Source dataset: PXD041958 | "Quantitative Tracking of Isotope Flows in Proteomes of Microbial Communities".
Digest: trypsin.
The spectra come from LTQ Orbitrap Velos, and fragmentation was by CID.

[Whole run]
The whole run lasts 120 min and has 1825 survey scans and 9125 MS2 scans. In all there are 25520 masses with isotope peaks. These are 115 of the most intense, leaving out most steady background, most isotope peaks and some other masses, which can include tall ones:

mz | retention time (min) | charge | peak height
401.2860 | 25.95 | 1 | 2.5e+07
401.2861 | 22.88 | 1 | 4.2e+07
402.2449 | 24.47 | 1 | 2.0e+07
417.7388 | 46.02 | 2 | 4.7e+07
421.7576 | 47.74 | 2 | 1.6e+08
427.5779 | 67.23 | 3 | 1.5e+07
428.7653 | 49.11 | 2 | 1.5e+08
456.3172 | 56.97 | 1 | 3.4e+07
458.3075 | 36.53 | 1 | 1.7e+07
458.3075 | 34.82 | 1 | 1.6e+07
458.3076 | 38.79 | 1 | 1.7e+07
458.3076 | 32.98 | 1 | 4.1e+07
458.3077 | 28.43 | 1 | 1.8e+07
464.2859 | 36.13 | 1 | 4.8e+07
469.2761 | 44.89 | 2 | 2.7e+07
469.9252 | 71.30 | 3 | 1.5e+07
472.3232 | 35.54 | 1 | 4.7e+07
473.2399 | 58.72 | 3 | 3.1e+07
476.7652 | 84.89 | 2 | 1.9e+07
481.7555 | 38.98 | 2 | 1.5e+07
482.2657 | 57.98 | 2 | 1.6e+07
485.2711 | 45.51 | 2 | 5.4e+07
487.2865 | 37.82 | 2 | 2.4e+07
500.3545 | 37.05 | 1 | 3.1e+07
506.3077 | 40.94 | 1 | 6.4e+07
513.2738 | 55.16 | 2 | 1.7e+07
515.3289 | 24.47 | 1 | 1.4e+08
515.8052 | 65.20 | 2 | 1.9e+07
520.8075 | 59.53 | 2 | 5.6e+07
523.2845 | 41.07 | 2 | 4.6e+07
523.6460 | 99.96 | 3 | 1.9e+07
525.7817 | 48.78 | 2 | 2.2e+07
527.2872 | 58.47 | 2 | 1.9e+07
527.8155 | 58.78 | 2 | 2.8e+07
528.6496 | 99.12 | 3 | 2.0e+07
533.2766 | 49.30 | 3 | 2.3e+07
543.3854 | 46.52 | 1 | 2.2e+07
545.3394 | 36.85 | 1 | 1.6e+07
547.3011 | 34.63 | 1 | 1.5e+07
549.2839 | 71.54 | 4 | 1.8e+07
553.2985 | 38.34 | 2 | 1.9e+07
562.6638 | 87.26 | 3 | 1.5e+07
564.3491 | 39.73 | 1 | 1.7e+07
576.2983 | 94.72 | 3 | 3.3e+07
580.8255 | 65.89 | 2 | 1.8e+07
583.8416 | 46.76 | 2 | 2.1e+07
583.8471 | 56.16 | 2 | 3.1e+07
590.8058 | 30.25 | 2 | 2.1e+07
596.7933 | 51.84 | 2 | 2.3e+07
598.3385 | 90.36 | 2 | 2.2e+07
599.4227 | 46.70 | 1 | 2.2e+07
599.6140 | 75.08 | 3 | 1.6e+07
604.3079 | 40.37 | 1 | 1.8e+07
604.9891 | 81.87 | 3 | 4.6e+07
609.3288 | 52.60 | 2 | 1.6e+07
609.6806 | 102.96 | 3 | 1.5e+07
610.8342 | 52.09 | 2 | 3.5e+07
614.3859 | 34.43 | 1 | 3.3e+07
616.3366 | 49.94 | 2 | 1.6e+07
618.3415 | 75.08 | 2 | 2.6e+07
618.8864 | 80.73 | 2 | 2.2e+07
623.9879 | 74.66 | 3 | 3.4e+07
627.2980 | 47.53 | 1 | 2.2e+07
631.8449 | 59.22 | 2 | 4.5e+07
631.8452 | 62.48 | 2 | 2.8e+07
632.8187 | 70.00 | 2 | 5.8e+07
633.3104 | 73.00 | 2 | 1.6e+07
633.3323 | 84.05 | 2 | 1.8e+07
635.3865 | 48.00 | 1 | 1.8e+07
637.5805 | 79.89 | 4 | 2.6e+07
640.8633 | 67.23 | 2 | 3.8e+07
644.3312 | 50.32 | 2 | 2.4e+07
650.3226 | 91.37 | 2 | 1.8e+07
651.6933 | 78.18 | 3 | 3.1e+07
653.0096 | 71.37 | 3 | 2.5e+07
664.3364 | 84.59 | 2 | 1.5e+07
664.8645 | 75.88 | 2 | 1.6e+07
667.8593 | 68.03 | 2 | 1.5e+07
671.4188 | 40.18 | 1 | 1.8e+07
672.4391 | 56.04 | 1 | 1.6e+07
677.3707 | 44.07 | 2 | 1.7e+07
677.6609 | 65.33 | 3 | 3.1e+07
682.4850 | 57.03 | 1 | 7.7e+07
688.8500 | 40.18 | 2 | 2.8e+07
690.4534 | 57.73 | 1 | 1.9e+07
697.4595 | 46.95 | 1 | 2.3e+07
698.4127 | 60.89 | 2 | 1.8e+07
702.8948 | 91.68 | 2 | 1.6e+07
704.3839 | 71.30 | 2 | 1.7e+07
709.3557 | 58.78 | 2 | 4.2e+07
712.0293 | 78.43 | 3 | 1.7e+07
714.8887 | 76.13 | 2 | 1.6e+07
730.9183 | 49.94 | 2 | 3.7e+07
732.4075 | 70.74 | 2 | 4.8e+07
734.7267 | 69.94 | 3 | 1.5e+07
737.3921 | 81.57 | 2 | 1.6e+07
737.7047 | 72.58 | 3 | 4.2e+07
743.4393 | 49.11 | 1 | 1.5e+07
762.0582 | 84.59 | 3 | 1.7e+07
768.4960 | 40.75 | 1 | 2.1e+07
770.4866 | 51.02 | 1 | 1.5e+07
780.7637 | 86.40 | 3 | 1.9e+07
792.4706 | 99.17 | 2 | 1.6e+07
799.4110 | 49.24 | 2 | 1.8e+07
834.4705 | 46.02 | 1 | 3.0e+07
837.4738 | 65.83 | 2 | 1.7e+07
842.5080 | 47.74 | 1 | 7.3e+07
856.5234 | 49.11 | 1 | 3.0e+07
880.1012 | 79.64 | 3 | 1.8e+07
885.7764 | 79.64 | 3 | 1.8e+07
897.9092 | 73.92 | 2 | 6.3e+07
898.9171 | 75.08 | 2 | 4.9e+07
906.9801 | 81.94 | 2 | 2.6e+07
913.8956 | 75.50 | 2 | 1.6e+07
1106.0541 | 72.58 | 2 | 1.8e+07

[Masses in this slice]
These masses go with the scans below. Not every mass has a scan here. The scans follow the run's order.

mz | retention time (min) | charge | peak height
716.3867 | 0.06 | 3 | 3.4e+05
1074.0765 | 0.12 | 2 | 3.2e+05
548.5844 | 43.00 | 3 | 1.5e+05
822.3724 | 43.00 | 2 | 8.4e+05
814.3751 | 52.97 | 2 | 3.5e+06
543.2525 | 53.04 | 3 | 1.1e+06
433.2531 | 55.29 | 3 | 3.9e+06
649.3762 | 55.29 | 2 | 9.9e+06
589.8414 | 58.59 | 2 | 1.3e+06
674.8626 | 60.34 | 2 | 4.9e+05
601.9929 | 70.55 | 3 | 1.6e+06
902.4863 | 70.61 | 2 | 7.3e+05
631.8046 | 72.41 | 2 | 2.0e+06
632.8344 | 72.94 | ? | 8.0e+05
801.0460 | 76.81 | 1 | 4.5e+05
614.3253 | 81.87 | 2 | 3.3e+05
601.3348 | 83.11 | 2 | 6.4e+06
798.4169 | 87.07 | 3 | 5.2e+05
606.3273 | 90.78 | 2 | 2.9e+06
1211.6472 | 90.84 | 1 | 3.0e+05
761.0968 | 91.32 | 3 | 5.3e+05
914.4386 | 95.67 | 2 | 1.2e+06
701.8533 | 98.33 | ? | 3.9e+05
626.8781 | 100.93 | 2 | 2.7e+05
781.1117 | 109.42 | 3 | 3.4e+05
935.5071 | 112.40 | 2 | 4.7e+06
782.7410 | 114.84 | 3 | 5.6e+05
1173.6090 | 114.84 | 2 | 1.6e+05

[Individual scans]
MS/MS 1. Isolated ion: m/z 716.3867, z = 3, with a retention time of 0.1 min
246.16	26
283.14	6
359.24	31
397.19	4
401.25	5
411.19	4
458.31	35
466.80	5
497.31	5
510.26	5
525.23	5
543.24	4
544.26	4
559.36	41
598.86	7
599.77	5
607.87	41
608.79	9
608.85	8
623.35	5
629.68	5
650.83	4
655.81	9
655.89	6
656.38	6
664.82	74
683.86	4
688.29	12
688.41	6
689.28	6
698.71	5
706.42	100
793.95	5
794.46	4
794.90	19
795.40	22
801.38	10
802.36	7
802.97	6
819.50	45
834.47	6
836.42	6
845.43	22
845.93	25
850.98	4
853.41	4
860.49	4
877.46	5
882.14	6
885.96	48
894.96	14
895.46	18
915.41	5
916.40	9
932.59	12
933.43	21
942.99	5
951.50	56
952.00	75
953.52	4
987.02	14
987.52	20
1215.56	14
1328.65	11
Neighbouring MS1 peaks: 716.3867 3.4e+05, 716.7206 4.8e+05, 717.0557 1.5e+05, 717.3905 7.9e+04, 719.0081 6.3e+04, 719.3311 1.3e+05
Fragment assignments:
y_2	246.16
int. PGQ	283.14
y_3	359.24
y_7-H2O++	401.25
b_4-H2O	411.19
y_4	458.31
y_8++	466.80
b_5-H2O	525.23
b_5	543.24
y_5	559.36
y_11-H2O++	598.86
y_11++	607.87
b_6-H2O	688.29
y_6-H2O	688.41
b_6-NH3	689.28
y_6	706.42
y_14-H2O++	793.95
b_7-H2O	801.38
b_7-NH3	802.36
y_14++	802.97
y_7	819.50
y_15-H2O++	850.98
b_8-H2O	915.41
b_8-NH3	916.40
y_8	932.59
b_8	933.43
b_11	1215.56
b_12	1328.65
Ranked matches:
1) EEGLNYLNPGQILFTVLAR	high

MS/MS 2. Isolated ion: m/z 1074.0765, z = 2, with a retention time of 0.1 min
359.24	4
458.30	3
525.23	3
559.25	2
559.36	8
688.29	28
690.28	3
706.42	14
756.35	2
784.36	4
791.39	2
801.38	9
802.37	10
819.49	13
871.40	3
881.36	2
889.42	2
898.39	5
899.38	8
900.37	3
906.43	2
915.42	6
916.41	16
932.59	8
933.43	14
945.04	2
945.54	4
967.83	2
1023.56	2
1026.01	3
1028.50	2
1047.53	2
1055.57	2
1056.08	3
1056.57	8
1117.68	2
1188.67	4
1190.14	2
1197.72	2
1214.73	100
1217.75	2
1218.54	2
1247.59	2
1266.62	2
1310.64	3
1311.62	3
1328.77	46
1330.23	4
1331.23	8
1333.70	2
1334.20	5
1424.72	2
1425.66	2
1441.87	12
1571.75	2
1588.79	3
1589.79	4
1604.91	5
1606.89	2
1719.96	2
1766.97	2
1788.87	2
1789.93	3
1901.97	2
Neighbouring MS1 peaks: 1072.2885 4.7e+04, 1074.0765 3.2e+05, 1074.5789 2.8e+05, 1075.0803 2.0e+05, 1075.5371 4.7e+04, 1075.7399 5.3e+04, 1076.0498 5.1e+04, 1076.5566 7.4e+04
The same neutral mass as scan 1, in a different charge state and at about the same time. The peaks in common include that scan's b_8, y_3, y_4, y_5, y_6 and y_8.
Fragment assignments:
y_3	359.24
y_4	458.30
b_5-H2O	525.23
y_5	559.36
b_6-H2O	688.29
y_6	706.42
b_7-H2O	801.38
b_7-NH3	802.37
b_8-H2O	915.42
b_8-NH3	916.41
y_8	932.59
b_8	933.43
y_17++	945.04
y_17++ 13C	945.54
y_10	1117.68
y_11-NH3	1197.72
y_11	1214.73
b_12-H2O	1310.64
b_12-NH3	1311.62
y_12	1328.77
b_13-NH3	1424.72
y_13	1441.87
b_14-NH3	1571.75
b_14	1588.79
b_14 13C	1589.79
y_14	1604.91
b_17	1901.97
Ranked matches:
1) EEGLNYLNPGQILFTVLAR	high

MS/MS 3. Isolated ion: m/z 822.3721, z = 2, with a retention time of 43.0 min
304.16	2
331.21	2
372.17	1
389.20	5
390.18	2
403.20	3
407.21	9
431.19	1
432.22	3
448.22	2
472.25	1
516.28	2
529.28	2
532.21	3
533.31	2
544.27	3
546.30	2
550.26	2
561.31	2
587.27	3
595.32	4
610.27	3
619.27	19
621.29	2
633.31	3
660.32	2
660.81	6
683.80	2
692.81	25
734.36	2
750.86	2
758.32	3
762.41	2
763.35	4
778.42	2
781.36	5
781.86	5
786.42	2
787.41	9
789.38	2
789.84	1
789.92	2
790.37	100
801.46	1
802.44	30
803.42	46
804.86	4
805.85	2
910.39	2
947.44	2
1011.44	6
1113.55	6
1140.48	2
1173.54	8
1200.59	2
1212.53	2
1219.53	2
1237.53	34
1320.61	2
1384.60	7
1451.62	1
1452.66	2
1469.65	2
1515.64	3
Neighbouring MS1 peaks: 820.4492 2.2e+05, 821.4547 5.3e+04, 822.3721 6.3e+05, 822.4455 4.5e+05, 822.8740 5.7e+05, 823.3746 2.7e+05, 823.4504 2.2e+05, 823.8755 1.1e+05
Fragment assignments:
y_2	304.16
b_3-H2O	389.20
b_3-NH3	390.18
b_3	407.21
y_3	432.22
y_10-CH4SO++	587.27
y_10-H2O++	610.27
y_10++	619.27
b_5	633.31
y_11-CH4SO++	660.81
y_11-H2O++	683.80
y_11++	692.81
b_6	734.36
y_12++	758.32
y_6	763.35
precursor-CH4SO++	790.37
y_7	910.39
y_8-CH4SO	947.44
y_8	1011.44
y_9	1140.48
y_10-CH4SO	1173.54
b_10	1212.53
y_10-H2O	1219.53
y_10	1237.53
y_11-CH4SO	1320.61
y_11	1384.60
b_12-H2O	1451.62
y_12	1515.64
Ranked matches:
1) KMFPETM[+15.9949]TTQ[+0.9840]QER	fairly high

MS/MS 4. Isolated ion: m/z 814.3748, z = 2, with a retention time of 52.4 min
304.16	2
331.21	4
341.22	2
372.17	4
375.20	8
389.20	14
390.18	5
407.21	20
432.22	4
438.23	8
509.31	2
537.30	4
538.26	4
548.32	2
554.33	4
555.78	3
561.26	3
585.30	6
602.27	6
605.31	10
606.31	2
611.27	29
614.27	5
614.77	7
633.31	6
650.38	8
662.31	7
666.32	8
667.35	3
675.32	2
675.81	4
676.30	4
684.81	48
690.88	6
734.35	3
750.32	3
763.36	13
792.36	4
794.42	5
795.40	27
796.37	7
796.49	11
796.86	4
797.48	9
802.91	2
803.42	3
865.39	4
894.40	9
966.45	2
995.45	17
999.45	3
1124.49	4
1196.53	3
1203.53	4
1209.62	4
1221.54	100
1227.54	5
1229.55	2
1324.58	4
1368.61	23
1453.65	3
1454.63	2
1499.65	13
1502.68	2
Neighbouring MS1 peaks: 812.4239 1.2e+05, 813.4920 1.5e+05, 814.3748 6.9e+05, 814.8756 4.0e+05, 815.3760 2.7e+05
Against scan 3, the neutral mass is about 15.99 Da lighter. The peaks in common include scan 3's b_3, b_5, b_6, y_2, y_3 and y_6. Shifted by that mass: that scan's b_10 to 1196.53, y_7 to 894.40, y_8 to 995.45, y_9 to 1124.49, y_10 to 1221.54.
Fragment assignments:
y_2	304.16
b_3-H2O	389.20
b_3	407.21
y_3	432.22
y_4	561.26
y_10-H2O++	602.27
a_5	605.31
y_10++	611.27
b_5	633.31
y_5	662.31
y_11-H2O++	675.81
y_11-H2O++ 13C	676.30
y_11++	684.81
b_6	734.35
y_12++	750.32
y_6	763.36
b_7	865.39
y_7	894.40
b_8	966.45
y_8	995.45
y_9	1124.49
b_10	1196.53
y_10-H2O	1203.53
y_10	1221.54
b_11	1324.58
y_11	1368.61
y_12	1499.65
Ranked matches:
1) KMFPETMTTQ[+0.9840]QER	high

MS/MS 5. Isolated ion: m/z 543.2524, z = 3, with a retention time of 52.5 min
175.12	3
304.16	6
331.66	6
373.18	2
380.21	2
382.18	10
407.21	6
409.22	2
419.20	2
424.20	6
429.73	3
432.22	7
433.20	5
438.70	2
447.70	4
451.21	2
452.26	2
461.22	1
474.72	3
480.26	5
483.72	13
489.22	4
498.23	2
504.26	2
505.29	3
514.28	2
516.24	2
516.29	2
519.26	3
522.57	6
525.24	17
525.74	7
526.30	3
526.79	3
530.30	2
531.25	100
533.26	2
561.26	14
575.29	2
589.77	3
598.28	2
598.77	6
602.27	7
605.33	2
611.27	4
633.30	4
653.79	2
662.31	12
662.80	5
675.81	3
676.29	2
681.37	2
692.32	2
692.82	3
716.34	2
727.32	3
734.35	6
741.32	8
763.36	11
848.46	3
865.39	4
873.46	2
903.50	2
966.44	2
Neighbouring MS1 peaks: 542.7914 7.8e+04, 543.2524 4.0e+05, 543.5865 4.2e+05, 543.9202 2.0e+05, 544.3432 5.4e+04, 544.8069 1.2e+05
Same neutral mass as scan 4, in a different charge state and at about the same time. The peaks in common include scan 4's b_7, b_8, y_2, y_3, y_4, y_5, y_6 and y_10++.
Fragment assignments:
y_1	175.12
y_2	304.16
y_5++	331.66
y_6-H2O++	373.18
y_6++	382.18
b_3	407.21
b_7-H2O++	424.20
y_3	432.22
b_7++	433.20
y_7-H2O++	438.70
y_7++	447.70
b_8-H2O++	474.72
b_8++	483.72
y_8-H2O++	489.22
y_8++	498.23
b_4	504.26
b_9-H2O++	525.24
b_9-NH3++	525.74
y_4	561.26
b_10-H2O++	589.77
b_10++	598.77
y_10-H2O++	602.27
y_10++	611.27
b_5	633.30
b_11-H2O++	653.79
y_5	662.31
b_11++	662.80
y_11-H2O++	675.81
y_11-NH3++	676.29
b_6-H2O	716.34
b_12++	727.32
b_6	734.35
y_12-H2O++	741.32
y_6	763.36
b_7	865.39
b_8	966.44
Ranked matches:
1) KMFPETMTTQ[+0.9840]QER	fairly high
2) KMFPETMTTQQ[+0.9840]ER	very low

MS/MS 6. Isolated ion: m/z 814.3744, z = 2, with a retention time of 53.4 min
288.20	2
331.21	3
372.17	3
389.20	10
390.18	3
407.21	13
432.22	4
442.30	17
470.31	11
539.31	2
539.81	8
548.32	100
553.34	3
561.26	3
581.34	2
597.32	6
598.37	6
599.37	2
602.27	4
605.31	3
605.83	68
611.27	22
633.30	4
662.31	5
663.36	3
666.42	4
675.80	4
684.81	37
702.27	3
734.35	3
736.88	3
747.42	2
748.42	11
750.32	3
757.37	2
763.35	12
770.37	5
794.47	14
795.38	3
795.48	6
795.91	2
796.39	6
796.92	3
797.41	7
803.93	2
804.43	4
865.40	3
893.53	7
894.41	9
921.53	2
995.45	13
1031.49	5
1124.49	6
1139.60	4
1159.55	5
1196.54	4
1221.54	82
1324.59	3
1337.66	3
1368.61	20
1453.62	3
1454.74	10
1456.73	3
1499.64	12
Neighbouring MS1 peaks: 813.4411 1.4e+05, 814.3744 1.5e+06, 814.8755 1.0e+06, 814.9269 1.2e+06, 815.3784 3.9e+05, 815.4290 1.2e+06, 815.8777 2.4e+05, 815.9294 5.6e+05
Same precursor as scan 4. Shared peaks include scan 4's y_8, y_9, y_10, y_10++, y_11, y_11++, y_12 and y_12++.
Fragment assignments:
b_3-H2O	389.20
b_3-NH3	390.18
b_3	407.21
y_3	432.22
y_4	561.26
y_10-H2O++	602.27
a_5	605.31
y_10++	611.27
b_5	633.30
y_5	662.31
y_11-H2O++	675.80
y_11++	684.81
b_6	734.35
y_12++	750.32
y_6	763.35
b_7	865.40
y_7	894.41
y_8	995.45
y_9	1124.49
b_10	1196.54
y_10	1221.54
b_11	1324.59
y_11	1368.61
b_12	1453.62
y_12	1499.64
Ranked matches:
1) KMFPETMTTQ[+0.9840]QER	high

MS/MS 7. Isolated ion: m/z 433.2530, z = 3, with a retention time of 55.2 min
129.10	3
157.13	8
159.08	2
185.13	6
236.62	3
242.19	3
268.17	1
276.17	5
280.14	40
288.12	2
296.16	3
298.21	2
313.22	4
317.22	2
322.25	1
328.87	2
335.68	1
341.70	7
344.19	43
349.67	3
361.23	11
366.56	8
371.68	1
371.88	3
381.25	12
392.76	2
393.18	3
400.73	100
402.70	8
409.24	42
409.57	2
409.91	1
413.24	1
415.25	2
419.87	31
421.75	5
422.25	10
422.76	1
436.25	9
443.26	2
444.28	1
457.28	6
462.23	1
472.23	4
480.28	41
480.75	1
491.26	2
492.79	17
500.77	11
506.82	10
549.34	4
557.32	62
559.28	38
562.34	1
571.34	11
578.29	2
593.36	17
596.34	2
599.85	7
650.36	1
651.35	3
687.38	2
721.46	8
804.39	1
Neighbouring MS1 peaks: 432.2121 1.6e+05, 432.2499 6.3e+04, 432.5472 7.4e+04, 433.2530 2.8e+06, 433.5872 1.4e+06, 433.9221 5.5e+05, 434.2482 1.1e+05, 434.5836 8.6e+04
Fragment assignments:
int. AL-CO	157.13
int. AL	185.13
int. LK	242.19
y_2	276.17
y_5++	280.14
int. GET	288.12
b_3-H2O	296.16
int. ALL	298.21
int. ALK	313.22
y_9+++	328.87
y_6-NH3++	335.68
y_6++	344.19
b_7-H2O++	361.23
y_10+++	366.56
y_7++	400.73
b_4-H2O	409.24
y_8++	436.25
y_4	462.23
b_5-H2O	480.28
y_9++	492.79
y_10++	549.34
y_5	559.28
b_6-H2O	593.36
y_6	687.38
b_7-H2O	721.46
Ranked matches:
1) Q[+0.9840]ALLALKPGETR	high

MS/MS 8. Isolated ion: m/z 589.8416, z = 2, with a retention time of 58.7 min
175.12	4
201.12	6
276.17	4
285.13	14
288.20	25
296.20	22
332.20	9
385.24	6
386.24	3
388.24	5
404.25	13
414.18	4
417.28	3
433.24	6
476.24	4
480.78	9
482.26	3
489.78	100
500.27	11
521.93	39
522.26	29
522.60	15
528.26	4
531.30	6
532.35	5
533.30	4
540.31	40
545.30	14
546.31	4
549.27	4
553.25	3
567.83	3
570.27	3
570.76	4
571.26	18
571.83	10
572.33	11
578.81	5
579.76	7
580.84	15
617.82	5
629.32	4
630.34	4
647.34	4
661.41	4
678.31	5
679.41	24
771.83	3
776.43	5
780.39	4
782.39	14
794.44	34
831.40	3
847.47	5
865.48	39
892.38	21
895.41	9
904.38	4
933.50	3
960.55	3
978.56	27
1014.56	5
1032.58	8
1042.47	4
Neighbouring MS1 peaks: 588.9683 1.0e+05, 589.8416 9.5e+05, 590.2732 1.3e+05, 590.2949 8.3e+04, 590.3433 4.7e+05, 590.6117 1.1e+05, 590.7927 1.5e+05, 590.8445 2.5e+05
Fragment assignments:
b_2	201.12
b_3-H2O	296.20
b_4	385.24
y_4-H2O	386.24
y_4	404.25
y_8++	433.24
y_9-H2O++	480.78
b_5-H2O	482.26
y_9++	489.78
b_5	500.27
y_10-H2O++	531.30
y_5	532.35
y_10++	540.31
precursor-H2O++	580.84
b_6-H2O	629.32
b_6	647.34
y_6-H2O	661.41
y_6	679.41
y_7-H2O	776.43
y_7	794.44
y_8-H2O	847.47
y_8	865.48
b_9	933.50
y_9-H2O	960.55
y_9	978.56
b_10-H2O	1014.56
b_10	1032.58
Ranked matches:
1) VTLADFKGTVK	high

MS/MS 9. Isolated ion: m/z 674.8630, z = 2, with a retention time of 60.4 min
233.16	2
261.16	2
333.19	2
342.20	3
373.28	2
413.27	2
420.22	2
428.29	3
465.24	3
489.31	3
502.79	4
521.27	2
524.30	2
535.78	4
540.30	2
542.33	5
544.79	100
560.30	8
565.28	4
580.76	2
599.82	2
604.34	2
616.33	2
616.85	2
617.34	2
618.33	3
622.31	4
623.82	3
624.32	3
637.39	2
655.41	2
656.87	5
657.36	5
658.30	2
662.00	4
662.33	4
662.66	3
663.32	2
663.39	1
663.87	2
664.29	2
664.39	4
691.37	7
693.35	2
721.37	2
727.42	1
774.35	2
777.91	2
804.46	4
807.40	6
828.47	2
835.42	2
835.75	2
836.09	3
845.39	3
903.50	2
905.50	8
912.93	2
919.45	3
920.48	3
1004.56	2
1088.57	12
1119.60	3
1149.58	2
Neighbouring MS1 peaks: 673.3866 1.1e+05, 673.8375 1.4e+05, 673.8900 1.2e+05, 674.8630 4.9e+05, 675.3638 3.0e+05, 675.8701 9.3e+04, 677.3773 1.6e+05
Fragment assignments:
a_2	233.16
b_2	261.16
y_3	333.19
y_4	420.22
y_5	521.27
y_11-H2O++	535.78
b_5	542.33
y_11++	544.79
y_12++	618.33
y_6	622.31
y_7	693.35
b_7	727.42
y_8	807.40
b_8	828.47
y_9	920.48
y_11	1088.57
Ranked matches:
1) IFPAINATTSGTR	high

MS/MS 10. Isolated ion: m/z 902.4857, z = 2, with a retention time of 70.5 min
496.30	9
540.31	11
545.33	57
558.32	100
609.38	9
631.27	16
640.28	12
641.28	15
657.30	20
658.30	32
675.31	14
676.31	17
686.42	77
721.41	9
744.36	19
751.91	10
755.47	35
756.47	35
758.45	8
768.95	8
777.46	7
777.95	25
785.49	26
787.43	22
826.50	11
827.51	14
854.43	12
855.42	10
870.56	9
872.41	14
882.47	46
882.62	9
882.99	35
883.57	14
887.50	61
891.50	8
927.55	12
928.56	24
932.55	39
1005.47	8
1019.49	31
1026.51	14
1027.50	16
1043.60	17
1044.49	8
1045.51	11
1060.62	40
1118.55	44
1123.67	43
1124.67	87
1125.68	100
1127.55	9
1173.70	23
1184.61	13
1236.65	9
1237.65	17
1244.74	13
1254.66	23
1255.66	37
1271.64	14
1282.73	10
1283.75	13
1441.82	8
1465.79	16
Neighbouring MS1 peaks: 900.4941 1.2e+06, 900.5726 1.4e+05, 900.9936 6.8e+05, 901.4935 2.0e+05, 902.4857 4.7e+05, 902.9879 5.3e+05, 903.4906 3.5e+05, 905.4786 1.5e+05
Fragment assignments:
y_5-H2O	540.31
y_5	558.32
b_6	631.27
y_6	686.42
b_7	744.36
y_13++	751.91
y_7	785.49
y_14++	787.43
b_8	872.41
y_8	932.55
b_9	1019.49
y_9	1060.62
b_10	1118.55
y_10	1173.70
y_11	1244.74
Ranked matches:
1) VMAQ[+0.9840]EAIQFVKPSNIK	high

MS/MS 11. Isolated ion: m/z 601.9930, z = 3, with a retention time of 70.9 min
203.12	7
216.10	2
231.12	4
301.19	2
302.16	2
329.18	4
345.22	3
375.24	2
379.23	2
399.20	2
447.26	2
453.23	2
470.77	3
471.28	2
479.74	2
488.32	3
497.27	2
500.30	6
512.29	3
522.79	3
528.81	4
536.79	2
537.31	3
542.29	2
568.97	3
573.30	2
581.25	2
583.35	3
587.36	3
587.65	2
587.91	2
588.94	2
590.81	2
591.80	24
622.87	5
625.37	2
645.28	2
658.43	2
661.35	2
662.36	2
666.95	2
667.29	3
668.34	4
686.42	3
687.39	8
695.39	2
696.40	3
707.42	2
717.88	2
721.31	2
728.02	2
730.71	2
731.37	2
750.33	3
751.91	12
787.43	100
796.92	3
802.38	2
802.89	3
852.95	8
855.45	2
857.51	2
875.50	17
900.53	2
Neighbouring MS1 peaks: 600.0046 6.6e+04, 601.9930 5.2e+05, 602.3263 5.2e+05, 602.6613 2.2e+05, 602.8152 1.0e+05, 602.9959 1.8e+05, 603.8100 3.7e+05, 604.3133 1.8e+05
Same neutral mass as scan 10, at another charge and at about the same time. Recurring here: scan 10's y_6, y_13++ and y_14++.
Fragment assignments:
a_2	203.12
b_2	231.12
b_3	302.16
y_15+++	568.97
y_11++	622.87
y_6	686.42
y_12++	687.39
y_13++	751.91
y_14++	787.43
y_15++	852.95
Ranked matches:
1) VMAQ[+0.9840]EAIQFVKPSNIK	fairly high

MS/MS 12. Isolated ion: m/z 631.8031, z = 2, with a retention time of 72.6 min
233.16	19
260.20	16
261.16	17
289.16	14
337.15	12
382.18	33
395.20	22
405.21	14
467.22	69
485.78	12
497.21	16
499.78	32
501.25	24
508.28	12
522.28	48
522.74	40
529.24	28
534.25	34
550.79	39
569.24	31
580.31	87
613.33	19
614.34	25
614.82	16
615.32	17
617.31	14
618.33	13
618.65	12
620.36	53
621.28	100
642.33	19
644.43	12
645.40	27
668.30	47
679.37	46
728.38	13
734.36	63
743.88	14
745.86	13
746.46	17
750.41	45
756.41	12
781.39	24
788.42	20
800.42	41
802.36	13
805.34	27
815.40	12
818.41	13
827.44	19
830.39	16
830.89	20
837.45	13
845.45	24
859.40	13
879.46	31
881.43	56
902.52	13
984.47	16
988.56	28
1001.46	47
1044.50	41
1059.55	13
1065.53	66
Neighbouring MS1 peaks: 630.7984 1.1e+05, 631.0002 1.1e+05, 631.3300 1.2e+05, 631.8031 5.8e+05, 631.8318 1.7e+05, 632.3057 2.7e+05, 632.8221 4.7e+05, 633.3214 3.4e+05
Fragment assignments:
b_3	382.18
y_3	405.21
a_4	501.25
y_8++	522.74
b_4	529.24
y_4	534.25
a_5	614.34
y_5	621.28
b_5	642.33
y_6	734.36
y_7	881.43
y_8	1044.50
Ranked matches:
1) FAYFLSEETR	high

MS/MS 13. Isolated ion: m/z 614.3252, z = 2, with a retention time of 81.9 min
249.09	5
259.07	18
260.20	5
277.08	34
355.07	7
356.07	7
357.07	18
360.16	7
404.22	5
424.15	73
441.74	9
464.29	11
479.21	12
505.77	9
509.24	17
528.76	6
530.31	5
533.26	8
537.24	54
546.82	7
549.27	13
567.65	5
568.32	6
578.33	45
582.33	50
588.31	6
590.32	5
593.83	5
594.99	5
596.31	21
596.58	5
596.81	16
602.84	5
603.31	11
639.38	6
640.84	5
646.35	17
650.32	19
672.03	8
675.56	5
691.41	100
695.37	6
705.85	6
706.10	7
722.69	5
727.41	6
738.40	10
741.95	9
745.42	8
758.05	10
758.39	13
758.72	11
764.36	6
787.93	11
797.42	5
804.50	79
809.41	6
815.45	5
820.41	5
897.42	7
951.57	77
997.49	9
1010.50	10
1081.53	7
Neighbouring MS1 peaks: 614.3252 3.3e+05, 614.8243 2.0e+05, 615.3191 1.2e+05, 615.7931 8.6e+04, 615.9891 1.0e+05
Fragment assignments:
a_2	249.09
b_2-H2O	259.07
y_2	260.20
b_2	277.08
b_3-CH4SO	360.16
b_3	424.15
y_4	464.29
a_4	509.24
b_4	537.24
y_5	578.33
precursor-CH4SO++	582.33
b_5	650.32
y_6	691.41
b_6	764.36
y_7	804.50
y_8	951.57
b_9	1081.53
Ranked matches:
1) M[+15.9949]EFIINGFIK	high

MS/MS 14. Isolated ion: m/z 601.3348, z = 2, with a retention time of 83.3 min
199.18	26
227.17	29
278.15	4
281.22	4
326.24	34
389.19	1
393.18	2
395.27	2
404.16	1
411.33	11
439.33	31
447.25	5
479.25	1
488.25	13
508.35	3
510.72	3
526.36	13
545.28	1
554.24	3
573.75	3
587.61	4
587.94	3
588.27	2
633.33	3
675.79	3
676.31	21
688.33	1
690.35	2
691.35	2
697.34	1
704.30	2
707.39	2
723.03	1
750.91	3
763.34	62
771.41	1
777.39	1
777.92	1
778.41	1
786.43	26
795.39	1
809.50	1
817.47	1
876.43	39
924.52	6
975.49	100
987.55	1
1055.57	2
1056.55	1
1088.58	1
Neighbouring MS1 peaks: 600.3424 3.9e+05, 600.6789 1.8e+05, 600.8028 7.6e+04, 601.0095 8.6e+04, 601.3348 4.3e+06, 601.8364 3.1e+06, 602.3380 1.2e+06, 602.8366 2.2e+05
Fragment assignments:
a_2	199.18
b_2	227.17
y_2	278.15
b_3	326.24
y_3	393.18
a_4	411.33
b_4	439.33
y_8++	488.25
b_5-H2O	508.35
b_5	526.36
y_5	676.31
y_6	763.34
b_7	809.50
y_7	876.43
b_8	924.52
y_8	975.49
y_9	1088.58
Ranked matches:
1) IIVISPWDMK	high

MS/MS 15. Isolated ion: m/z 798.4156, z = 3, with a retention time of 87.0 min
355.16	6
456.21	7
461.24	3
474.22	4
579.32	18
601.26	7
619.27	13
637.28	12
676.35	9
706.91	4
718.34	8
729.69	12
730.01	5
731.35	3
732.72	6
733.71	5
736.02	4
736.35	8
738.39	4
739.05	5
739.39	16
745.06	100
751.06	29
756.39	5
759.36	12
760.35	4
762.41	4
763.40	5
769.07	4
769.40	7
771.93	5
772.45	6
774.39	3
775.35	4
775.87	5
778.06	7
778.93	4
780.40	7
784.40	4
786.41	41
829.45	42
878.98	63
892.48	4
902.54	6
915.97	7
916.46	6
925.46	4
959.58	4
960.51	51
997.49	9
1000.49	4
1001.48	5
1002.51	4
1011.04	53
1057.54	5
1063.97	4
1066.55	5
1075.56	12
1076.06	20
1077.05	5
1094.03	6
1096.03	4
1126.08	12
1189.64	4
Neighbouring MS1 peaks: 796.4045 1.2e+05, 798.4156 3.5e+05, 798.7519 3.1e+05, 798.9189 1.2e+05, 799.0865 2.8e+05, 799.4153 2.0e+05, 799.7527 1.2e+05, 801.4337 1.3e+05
Fragment assignments:
b_4-H2O	355.16
b_5-H2O	456.21
b_5	474.22
b_6-H2O	619.27
b_6	637.28
b_7-H2O	718.34
b_7	736.35
y_20+++	751.06
y_14++	771.93
y_15++	829.45
y_16++	878.98
y_17++	960.51
y_18++	1011.04
y_19-H2O++	1066.55
y_19++	1075.56
y_19++ 13C	1076.06
y_20++	1126.08
Ranked matches:
1) AATETYVDMIQAGIIDPTKVTR	fairly high

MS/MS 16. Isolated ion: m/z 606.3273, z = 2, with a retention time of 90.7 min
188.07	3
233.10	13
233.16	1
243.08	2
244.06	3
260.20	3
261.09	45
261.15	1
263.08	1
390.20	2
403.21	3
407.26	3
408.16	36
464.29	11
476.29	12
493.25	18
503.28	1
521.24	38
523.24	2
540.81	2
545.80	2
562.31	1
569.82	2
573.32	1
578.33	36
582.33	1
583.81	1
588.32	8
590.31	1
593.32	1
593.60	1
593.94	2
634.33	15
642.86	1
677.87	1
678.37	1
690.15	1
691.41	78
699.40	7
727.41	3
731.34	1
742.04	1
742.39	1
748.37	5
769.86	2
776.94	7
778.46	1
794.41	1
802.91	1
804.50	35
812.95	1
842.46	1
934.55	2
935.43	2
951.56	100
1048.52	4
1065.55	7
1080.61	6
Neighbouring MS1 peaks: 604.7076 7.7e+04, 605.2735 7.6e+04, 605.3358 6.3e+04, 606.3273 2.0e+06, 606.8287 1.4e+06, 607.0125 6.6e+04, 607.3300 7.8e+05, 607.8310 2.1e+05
Against scan 13, this peptide measures about 16.00 Da lighter. Shared peaks include scan 13's y_2, y_4, y_5, y_6, y_7 and y_8. Shifted by that mass: that scan's b_2 to 261.09, b_3 to 408.16, b_4 to 521.24, b_5 to 634.33, b_6 to 748.37.
Fragment assignments:
a_2	233.10
b_2-H2O	243.08
y_2	260.20
b_2	261.09
int. EFI	390.20
y_3	407.26
b_3	408.16
y_4	464.29
y_8++	476.29
a_4	493.25
b_4	521.24
y_9++	540.81
y_5	578.33
b_5	634.33
y_6	691.41
b_6-NH3	731.34
b_6	748.37
y_7	804.50
y_8-NH3	934.55
b_8-NH3	935.43
y_8	951.56
b_9-NH3	1048.52
b_9	1065.55
y_9	1080.61
Ranked matches:
1) MEFIINGFIK	high

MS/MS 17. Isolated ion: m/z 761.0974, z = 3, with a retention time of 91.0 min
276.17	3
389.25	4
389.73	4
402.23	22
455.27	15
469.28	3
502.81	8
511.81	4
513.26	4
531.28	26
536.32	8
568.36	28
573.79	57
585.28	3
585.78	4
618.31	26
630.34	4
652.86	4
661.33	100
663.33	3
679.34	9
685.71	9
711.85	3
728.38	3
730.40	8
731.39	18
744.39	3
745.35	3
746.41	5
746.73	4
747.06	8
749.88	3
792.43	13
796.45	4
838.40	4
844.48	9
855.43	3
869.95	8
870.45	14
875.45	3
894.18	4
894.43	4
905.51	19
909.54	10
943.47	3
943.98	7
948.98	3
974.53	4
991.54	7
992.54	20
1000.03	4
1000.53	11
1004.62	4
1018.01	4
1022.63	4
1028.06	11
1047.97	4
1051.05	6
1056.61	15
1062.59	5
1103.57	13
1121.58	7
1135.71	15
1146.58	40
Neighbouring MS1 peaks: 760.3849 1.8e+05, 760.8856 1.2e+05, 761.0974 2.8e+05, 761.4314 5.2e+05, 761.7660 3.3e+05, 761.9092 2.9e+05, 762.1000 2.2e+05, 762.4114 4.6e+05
Fragment assignments:
y_5++	276.17
y_11++	573.79
y_12++	630.34
y_21+++	685.71
y_14++	730.40
b_10	909.54
b_11-H2O	1004.62
b_11	1022.63
y_21++	1028.06
b_12	1135.71
y_11	1146.58
Ranked matches:
1) ILPVSAAAVSLLPPENASGTFVK	fairly high

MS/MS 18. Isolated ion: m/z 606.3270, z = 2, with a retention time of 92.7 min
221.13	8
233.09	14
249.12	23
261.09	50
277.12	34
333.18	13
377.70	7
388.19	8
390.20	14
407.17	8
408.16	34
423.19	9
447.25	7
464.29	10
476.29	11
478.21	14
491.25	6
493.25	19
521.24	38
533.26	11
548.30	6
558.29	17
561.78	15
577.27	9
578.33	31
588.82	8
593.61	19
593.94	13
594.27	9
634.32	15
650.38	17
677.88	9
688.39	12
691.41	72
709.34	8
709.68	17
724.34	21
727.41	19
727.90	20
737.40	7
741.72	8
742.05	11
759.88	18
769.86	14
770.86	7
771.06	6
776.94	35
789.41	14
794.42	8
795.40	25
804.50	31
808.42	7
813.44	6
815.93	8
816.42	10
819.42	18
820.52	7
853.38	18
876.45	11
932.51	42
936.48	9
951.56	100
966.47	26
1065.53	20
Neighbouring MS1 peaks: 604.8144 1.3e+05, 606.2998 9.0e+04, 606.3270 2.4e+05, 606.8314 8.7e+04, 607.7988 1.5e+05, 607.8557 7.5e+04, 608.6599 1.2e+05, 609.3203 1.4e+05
Same precursor as scan 16, but 2 min later. The peaks in common include that scan's b_4, b_5, y_4, y_5, y_6, y_7, y_8 and y_8++.
Fragment assignments:
a_2	233.09
b_2	261.09
int. EFI	390.20
b_3	408.16
y_4-NH3	447.25
y_4	464.29
y_8++	476.29
a_4	493.25
b_4	521.24
y_5	578.33
b_5	634.32
y_6	691.41
y_7	804.50
y_8	951.56
Ranked matches:
1) MEFIINGFIK	high

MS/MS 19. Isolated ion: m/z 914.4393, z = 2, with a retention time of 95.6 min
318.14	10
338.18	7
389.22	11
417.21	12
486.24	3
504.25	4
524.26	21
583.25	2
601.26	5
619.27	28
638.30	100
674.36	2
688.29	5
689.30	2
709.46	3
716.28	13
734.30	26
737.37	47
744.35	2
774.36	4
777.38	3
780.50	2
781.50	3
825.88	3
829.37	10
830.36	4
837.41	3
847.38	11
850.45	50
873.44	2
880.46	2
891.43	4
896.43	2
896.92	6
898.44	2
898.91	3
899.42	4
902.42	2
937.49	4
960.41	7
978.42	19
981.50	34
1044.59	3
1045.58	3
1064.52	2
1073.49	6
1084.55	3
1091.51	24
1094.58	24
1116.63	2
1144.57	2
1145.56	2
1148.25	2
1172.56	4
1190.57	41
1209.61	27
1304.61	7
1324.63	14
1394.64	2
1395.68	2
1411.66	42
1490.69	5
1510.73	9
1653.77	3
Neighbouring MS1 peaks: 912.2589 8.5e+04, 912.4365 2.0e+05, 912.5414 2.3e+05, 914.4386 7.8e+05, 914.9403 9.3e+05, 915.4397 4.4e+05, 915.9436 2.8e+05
Fragment assignments:
b_3	318.14
y_2	338.18
a_4	389.22
b_4	417.21
b_5	504.25
y_3	524.26
b_6-H2O	601.26
b_6	619.27
y_4	638.30
b_7-H2O	716.28
b_7	734.30
y_5	737.37
b_8-H2O	829.37
y_13++	837.41
b_8	847.38
y_6	850.45
b_9-H2O	960.41
b_9	978.42
y_7	981.50
b_10-H2O	1073.49
b_10	1091.51
y_8	1094.58
b_11-H2O	1172.56
b_11	1190.57
y_9	1209.61
b_12	1304.61
y_10	1324.63
y_11-NH3	1394.64
y_11	1411.66
b_13	1490.69
y_12	1510.73
b_14	1653.77
Ranked matches:
1) PGYVSDDLMLVNWYR	high

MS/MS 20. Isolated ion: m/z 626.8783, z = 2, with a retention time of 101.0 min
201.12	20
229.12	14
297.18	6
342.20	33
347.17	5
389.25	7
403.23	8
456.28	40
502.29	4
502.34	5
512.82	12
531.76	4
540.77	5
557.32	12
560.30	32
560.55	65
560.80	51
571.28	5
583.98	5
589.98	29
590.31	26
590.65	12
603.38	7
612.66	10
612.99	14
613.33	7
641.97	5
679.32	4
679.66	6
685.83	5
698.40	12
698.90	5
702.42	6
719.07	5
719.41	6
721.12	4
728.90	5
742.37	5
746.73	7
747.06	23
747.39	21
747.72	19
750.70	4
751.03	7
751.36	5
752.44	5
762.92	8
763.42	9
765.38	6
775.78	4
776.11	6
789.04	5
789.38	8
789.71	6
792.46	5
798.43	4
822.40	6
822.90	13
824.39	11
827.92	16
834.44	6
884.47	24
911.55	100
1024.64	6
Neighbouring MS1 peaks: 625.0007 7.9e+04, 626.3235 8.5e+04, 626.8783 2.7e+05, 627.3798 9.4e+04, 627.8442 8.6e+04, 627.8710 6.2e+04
Fragment assignments:
a_2	201.12
b_2	229.12
b_3	342.20
y_8++	456.28
y_9++	512.82
y_8	911.55
y_9	1024.64
Ranked matches:
1) DLLPILEQIAK	low

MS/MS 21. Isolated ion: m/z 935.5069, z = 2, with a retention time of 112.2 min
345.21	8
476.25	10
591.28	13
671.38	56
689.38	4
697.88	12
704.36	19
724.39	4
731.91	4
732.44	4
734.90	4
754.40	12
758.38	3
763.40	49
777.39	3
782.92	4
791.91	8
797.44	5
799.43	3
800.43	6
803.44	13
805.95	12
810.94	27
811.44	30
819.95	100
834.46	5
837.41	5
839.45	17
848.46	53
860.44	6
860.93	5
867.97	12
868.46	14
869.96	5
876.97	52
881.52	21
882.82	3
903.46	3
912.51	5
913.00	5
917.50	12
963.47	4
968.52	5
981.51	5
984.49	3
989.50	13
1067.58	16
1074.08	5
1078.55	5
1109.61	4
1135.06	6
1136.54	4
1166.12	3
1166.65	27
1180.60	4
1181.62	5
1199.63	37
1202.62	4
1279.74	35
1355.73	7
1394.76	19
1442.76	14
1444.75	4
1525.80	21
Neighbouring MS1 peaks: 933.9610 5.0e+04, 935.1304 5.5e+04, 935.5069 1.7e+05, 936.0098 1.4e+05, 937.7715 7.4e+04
Fragment assignments:
y_4	345.21
y_5	476.25
y_6	591.28
b_7	671.38
b_14-NH3++	689.38
b_14++	697.88
y_7	704.36
b_15-H2O++	754.40
b_15++	763.40
y_8	803.44
b_16-H2O++	810.94
b_16-H2O++ 13C	811.44
b_16++	819.95
b_17-H2O++	839.45
b_17++	848.46
b_18-H2O++	867.97
b_18-H2O++ 13C	868.46
b_18++	876.97
b_9	881.52
y_10	989.50
b_11	1067.58
b_12	1166.65
y_12-H2O	1181.62
y_12	1199.63
b_13	1279.74
y_13	1355.73
b_14	1394.76
y_14	1442.76
b_15	1525.80
Ranked matches:
1) GITGVSRPLGEVLDMLGGV	high

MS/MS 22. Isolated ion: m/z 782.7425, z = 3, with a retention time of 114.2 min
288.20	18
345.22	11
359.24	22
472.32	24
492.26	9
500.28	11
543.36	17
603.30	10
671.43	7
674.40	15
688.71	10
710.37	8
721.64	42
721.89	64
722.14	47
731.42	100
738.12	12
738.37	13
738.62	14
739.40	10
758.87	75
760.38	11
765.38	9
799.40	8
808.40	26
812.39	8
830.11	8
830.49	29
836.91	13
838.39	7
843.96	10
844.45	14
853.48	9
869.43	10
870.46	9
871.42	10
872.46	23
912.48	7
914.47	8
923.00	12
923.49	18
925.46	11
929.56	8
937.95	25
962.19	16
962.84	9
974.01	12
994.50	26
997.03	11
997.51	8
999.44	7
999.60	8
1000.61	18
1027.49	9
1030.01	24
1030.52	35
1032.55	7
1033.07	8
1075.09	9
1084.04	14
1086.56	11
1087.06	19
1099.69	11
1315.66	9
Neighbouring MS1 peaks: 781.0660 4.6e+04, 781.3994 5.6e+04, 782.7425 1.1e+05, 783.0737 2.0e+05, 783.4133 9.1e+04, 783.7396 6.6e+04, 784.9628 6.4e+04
Fragment assignments:
y_2	288.20
y_3	359.24
y_4	472.32
y_5	543.36
b_6	603.30
y_6	674.40
y_14++	710.37
y_7	731.42
y_8	830.49
y_17++	843.96
b_9	870.46
y_18++	872.46
y_19-NH3++	914.47
Ranked matches:
1) GIETTTGPLGQ[+0.9840]GFANAVGMALALR	medium
2) GIETTTGPLGQGFAN[+0.9840]AVGMALALR	very low

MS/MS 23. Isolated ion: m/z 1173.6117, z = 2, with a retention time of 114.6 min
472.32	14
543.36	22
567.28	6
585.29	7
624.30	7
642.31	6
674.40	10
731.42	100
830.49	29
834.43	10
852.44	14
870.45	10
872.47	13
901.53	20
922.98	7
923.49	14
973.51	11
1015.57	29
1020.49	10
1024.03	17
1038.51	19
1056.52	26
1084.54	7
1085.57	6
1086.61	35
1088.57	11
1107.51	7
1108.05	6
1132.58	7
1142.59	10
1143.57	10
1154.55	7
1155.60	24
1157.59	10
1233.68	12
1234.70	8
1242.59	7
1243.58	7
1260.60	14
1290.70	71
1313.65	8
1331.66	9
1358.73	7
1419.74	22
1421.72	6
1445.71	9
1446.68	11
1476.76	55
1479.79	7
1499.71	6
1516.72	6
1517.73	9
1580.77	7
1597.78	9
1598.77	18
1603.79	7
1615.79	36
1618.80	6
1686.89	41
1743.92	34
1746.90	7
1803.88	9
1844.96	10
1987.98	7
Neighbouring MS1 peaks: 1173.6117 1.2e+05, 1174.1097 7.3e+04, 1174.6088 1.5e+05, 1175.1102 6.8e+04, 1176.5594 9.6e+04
Fragment assignments:
y_4	472.32
y_5	543.36
b_6-H2O	585.29
b_7-H2O	642.31
y_6	674.40
y_7	731.42
y_8	830.49
b_9-H2O	852.44
b_9	870.45
y_18++	872.47
y_9	901.53
y_20++	973.51
y_10	1015.57
y_21++	1024.03
b_11-H2O	1038.51
b_11	1056.52
y_11	1086.61
y_12	1233.68
b_13-H2O	1242.59
b_13-NH3	1243.58
b_13	1260.60
y_13	1290.70
b_14-H2O	1313.65
b_14	1331.66
y_14	1419.74
y_15	1476.76
b_16	1516.72
b_16 13C	1517.73
b_17-H2O	1597.78
b_17-NH3	1598.77
b_17	1615.79
y_17	1686.89
y_18	1743.92
y_19	1844.96
b_21	1987.98
Ranked matches:
1) GIETTTGPLGQ[+0.9840]GFANAVGMALALR	high

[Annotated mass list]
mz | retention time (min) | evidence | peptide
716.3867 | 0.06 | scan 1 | EEGLNYLNPGQILFTVLAR
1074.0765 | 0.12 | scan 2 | EEGLNYLNPGQILFTVLAR
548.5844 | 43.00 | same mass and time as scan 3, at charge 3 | KMFPETM[+15.9949]TTQ[+0.9840]QER
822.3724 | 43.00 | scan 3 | KMFPETM[+15.9949]TTQ[+0.9840]QER
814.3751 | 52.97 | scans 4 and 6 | KMFPETMTTQ[+0.9840]QER
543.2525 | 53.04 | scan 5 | KMFPETMTTQ[+0.9840]QER (site uncertain)
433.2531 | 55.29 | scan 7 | Q[+0.9840]ALLALKPGETR
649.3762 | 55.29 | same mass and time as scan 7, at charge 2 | Q[+0.9840]ALLALKPGETR
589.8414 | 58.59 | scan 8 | VTLADFKGTVK
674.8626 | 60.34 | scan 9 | IFPAINATTSGTR
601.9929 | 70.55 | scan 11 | VMAQ[+0.9840]EAIQFVKPSNIK
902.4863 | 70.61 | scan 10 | VMAQ[+0.9840]EAIQFVKPSNIK
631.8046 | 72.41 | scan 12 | FAYFLSEETR
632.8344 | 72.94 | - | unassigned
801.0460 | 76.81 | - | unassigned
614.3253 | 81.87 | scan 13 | M[+15.9949]EFIINGFIK
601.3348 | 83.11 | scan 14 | IIVISPWDMK
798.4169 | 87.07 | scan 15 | AATETYVDMIQAGIIDPTKVTR
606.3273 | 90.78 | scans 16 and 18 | MEFIINGFIK
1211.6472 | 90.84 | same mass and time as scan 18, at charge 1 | MEFIINGFIK
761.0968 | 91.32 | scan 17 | ILPVSAAAVSLLPPENASGTFVK
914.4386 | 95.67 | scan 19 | PGYVSDDLMLVNWYR
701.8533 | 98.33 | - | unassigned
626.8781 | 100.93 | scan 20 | DLLPILEQIAK (uncertain)
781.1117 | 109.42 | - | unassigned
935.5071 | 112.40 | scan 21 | GITGVSRPLGEVLDMLGGV
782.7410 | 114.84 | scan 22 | GIETTTGPLGQ[+0.9840]GFANAVGMALALR (site uncertain)
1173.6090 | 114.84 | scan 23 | GIETTTGPLGQ[+0.9840]GFANAVGMALALR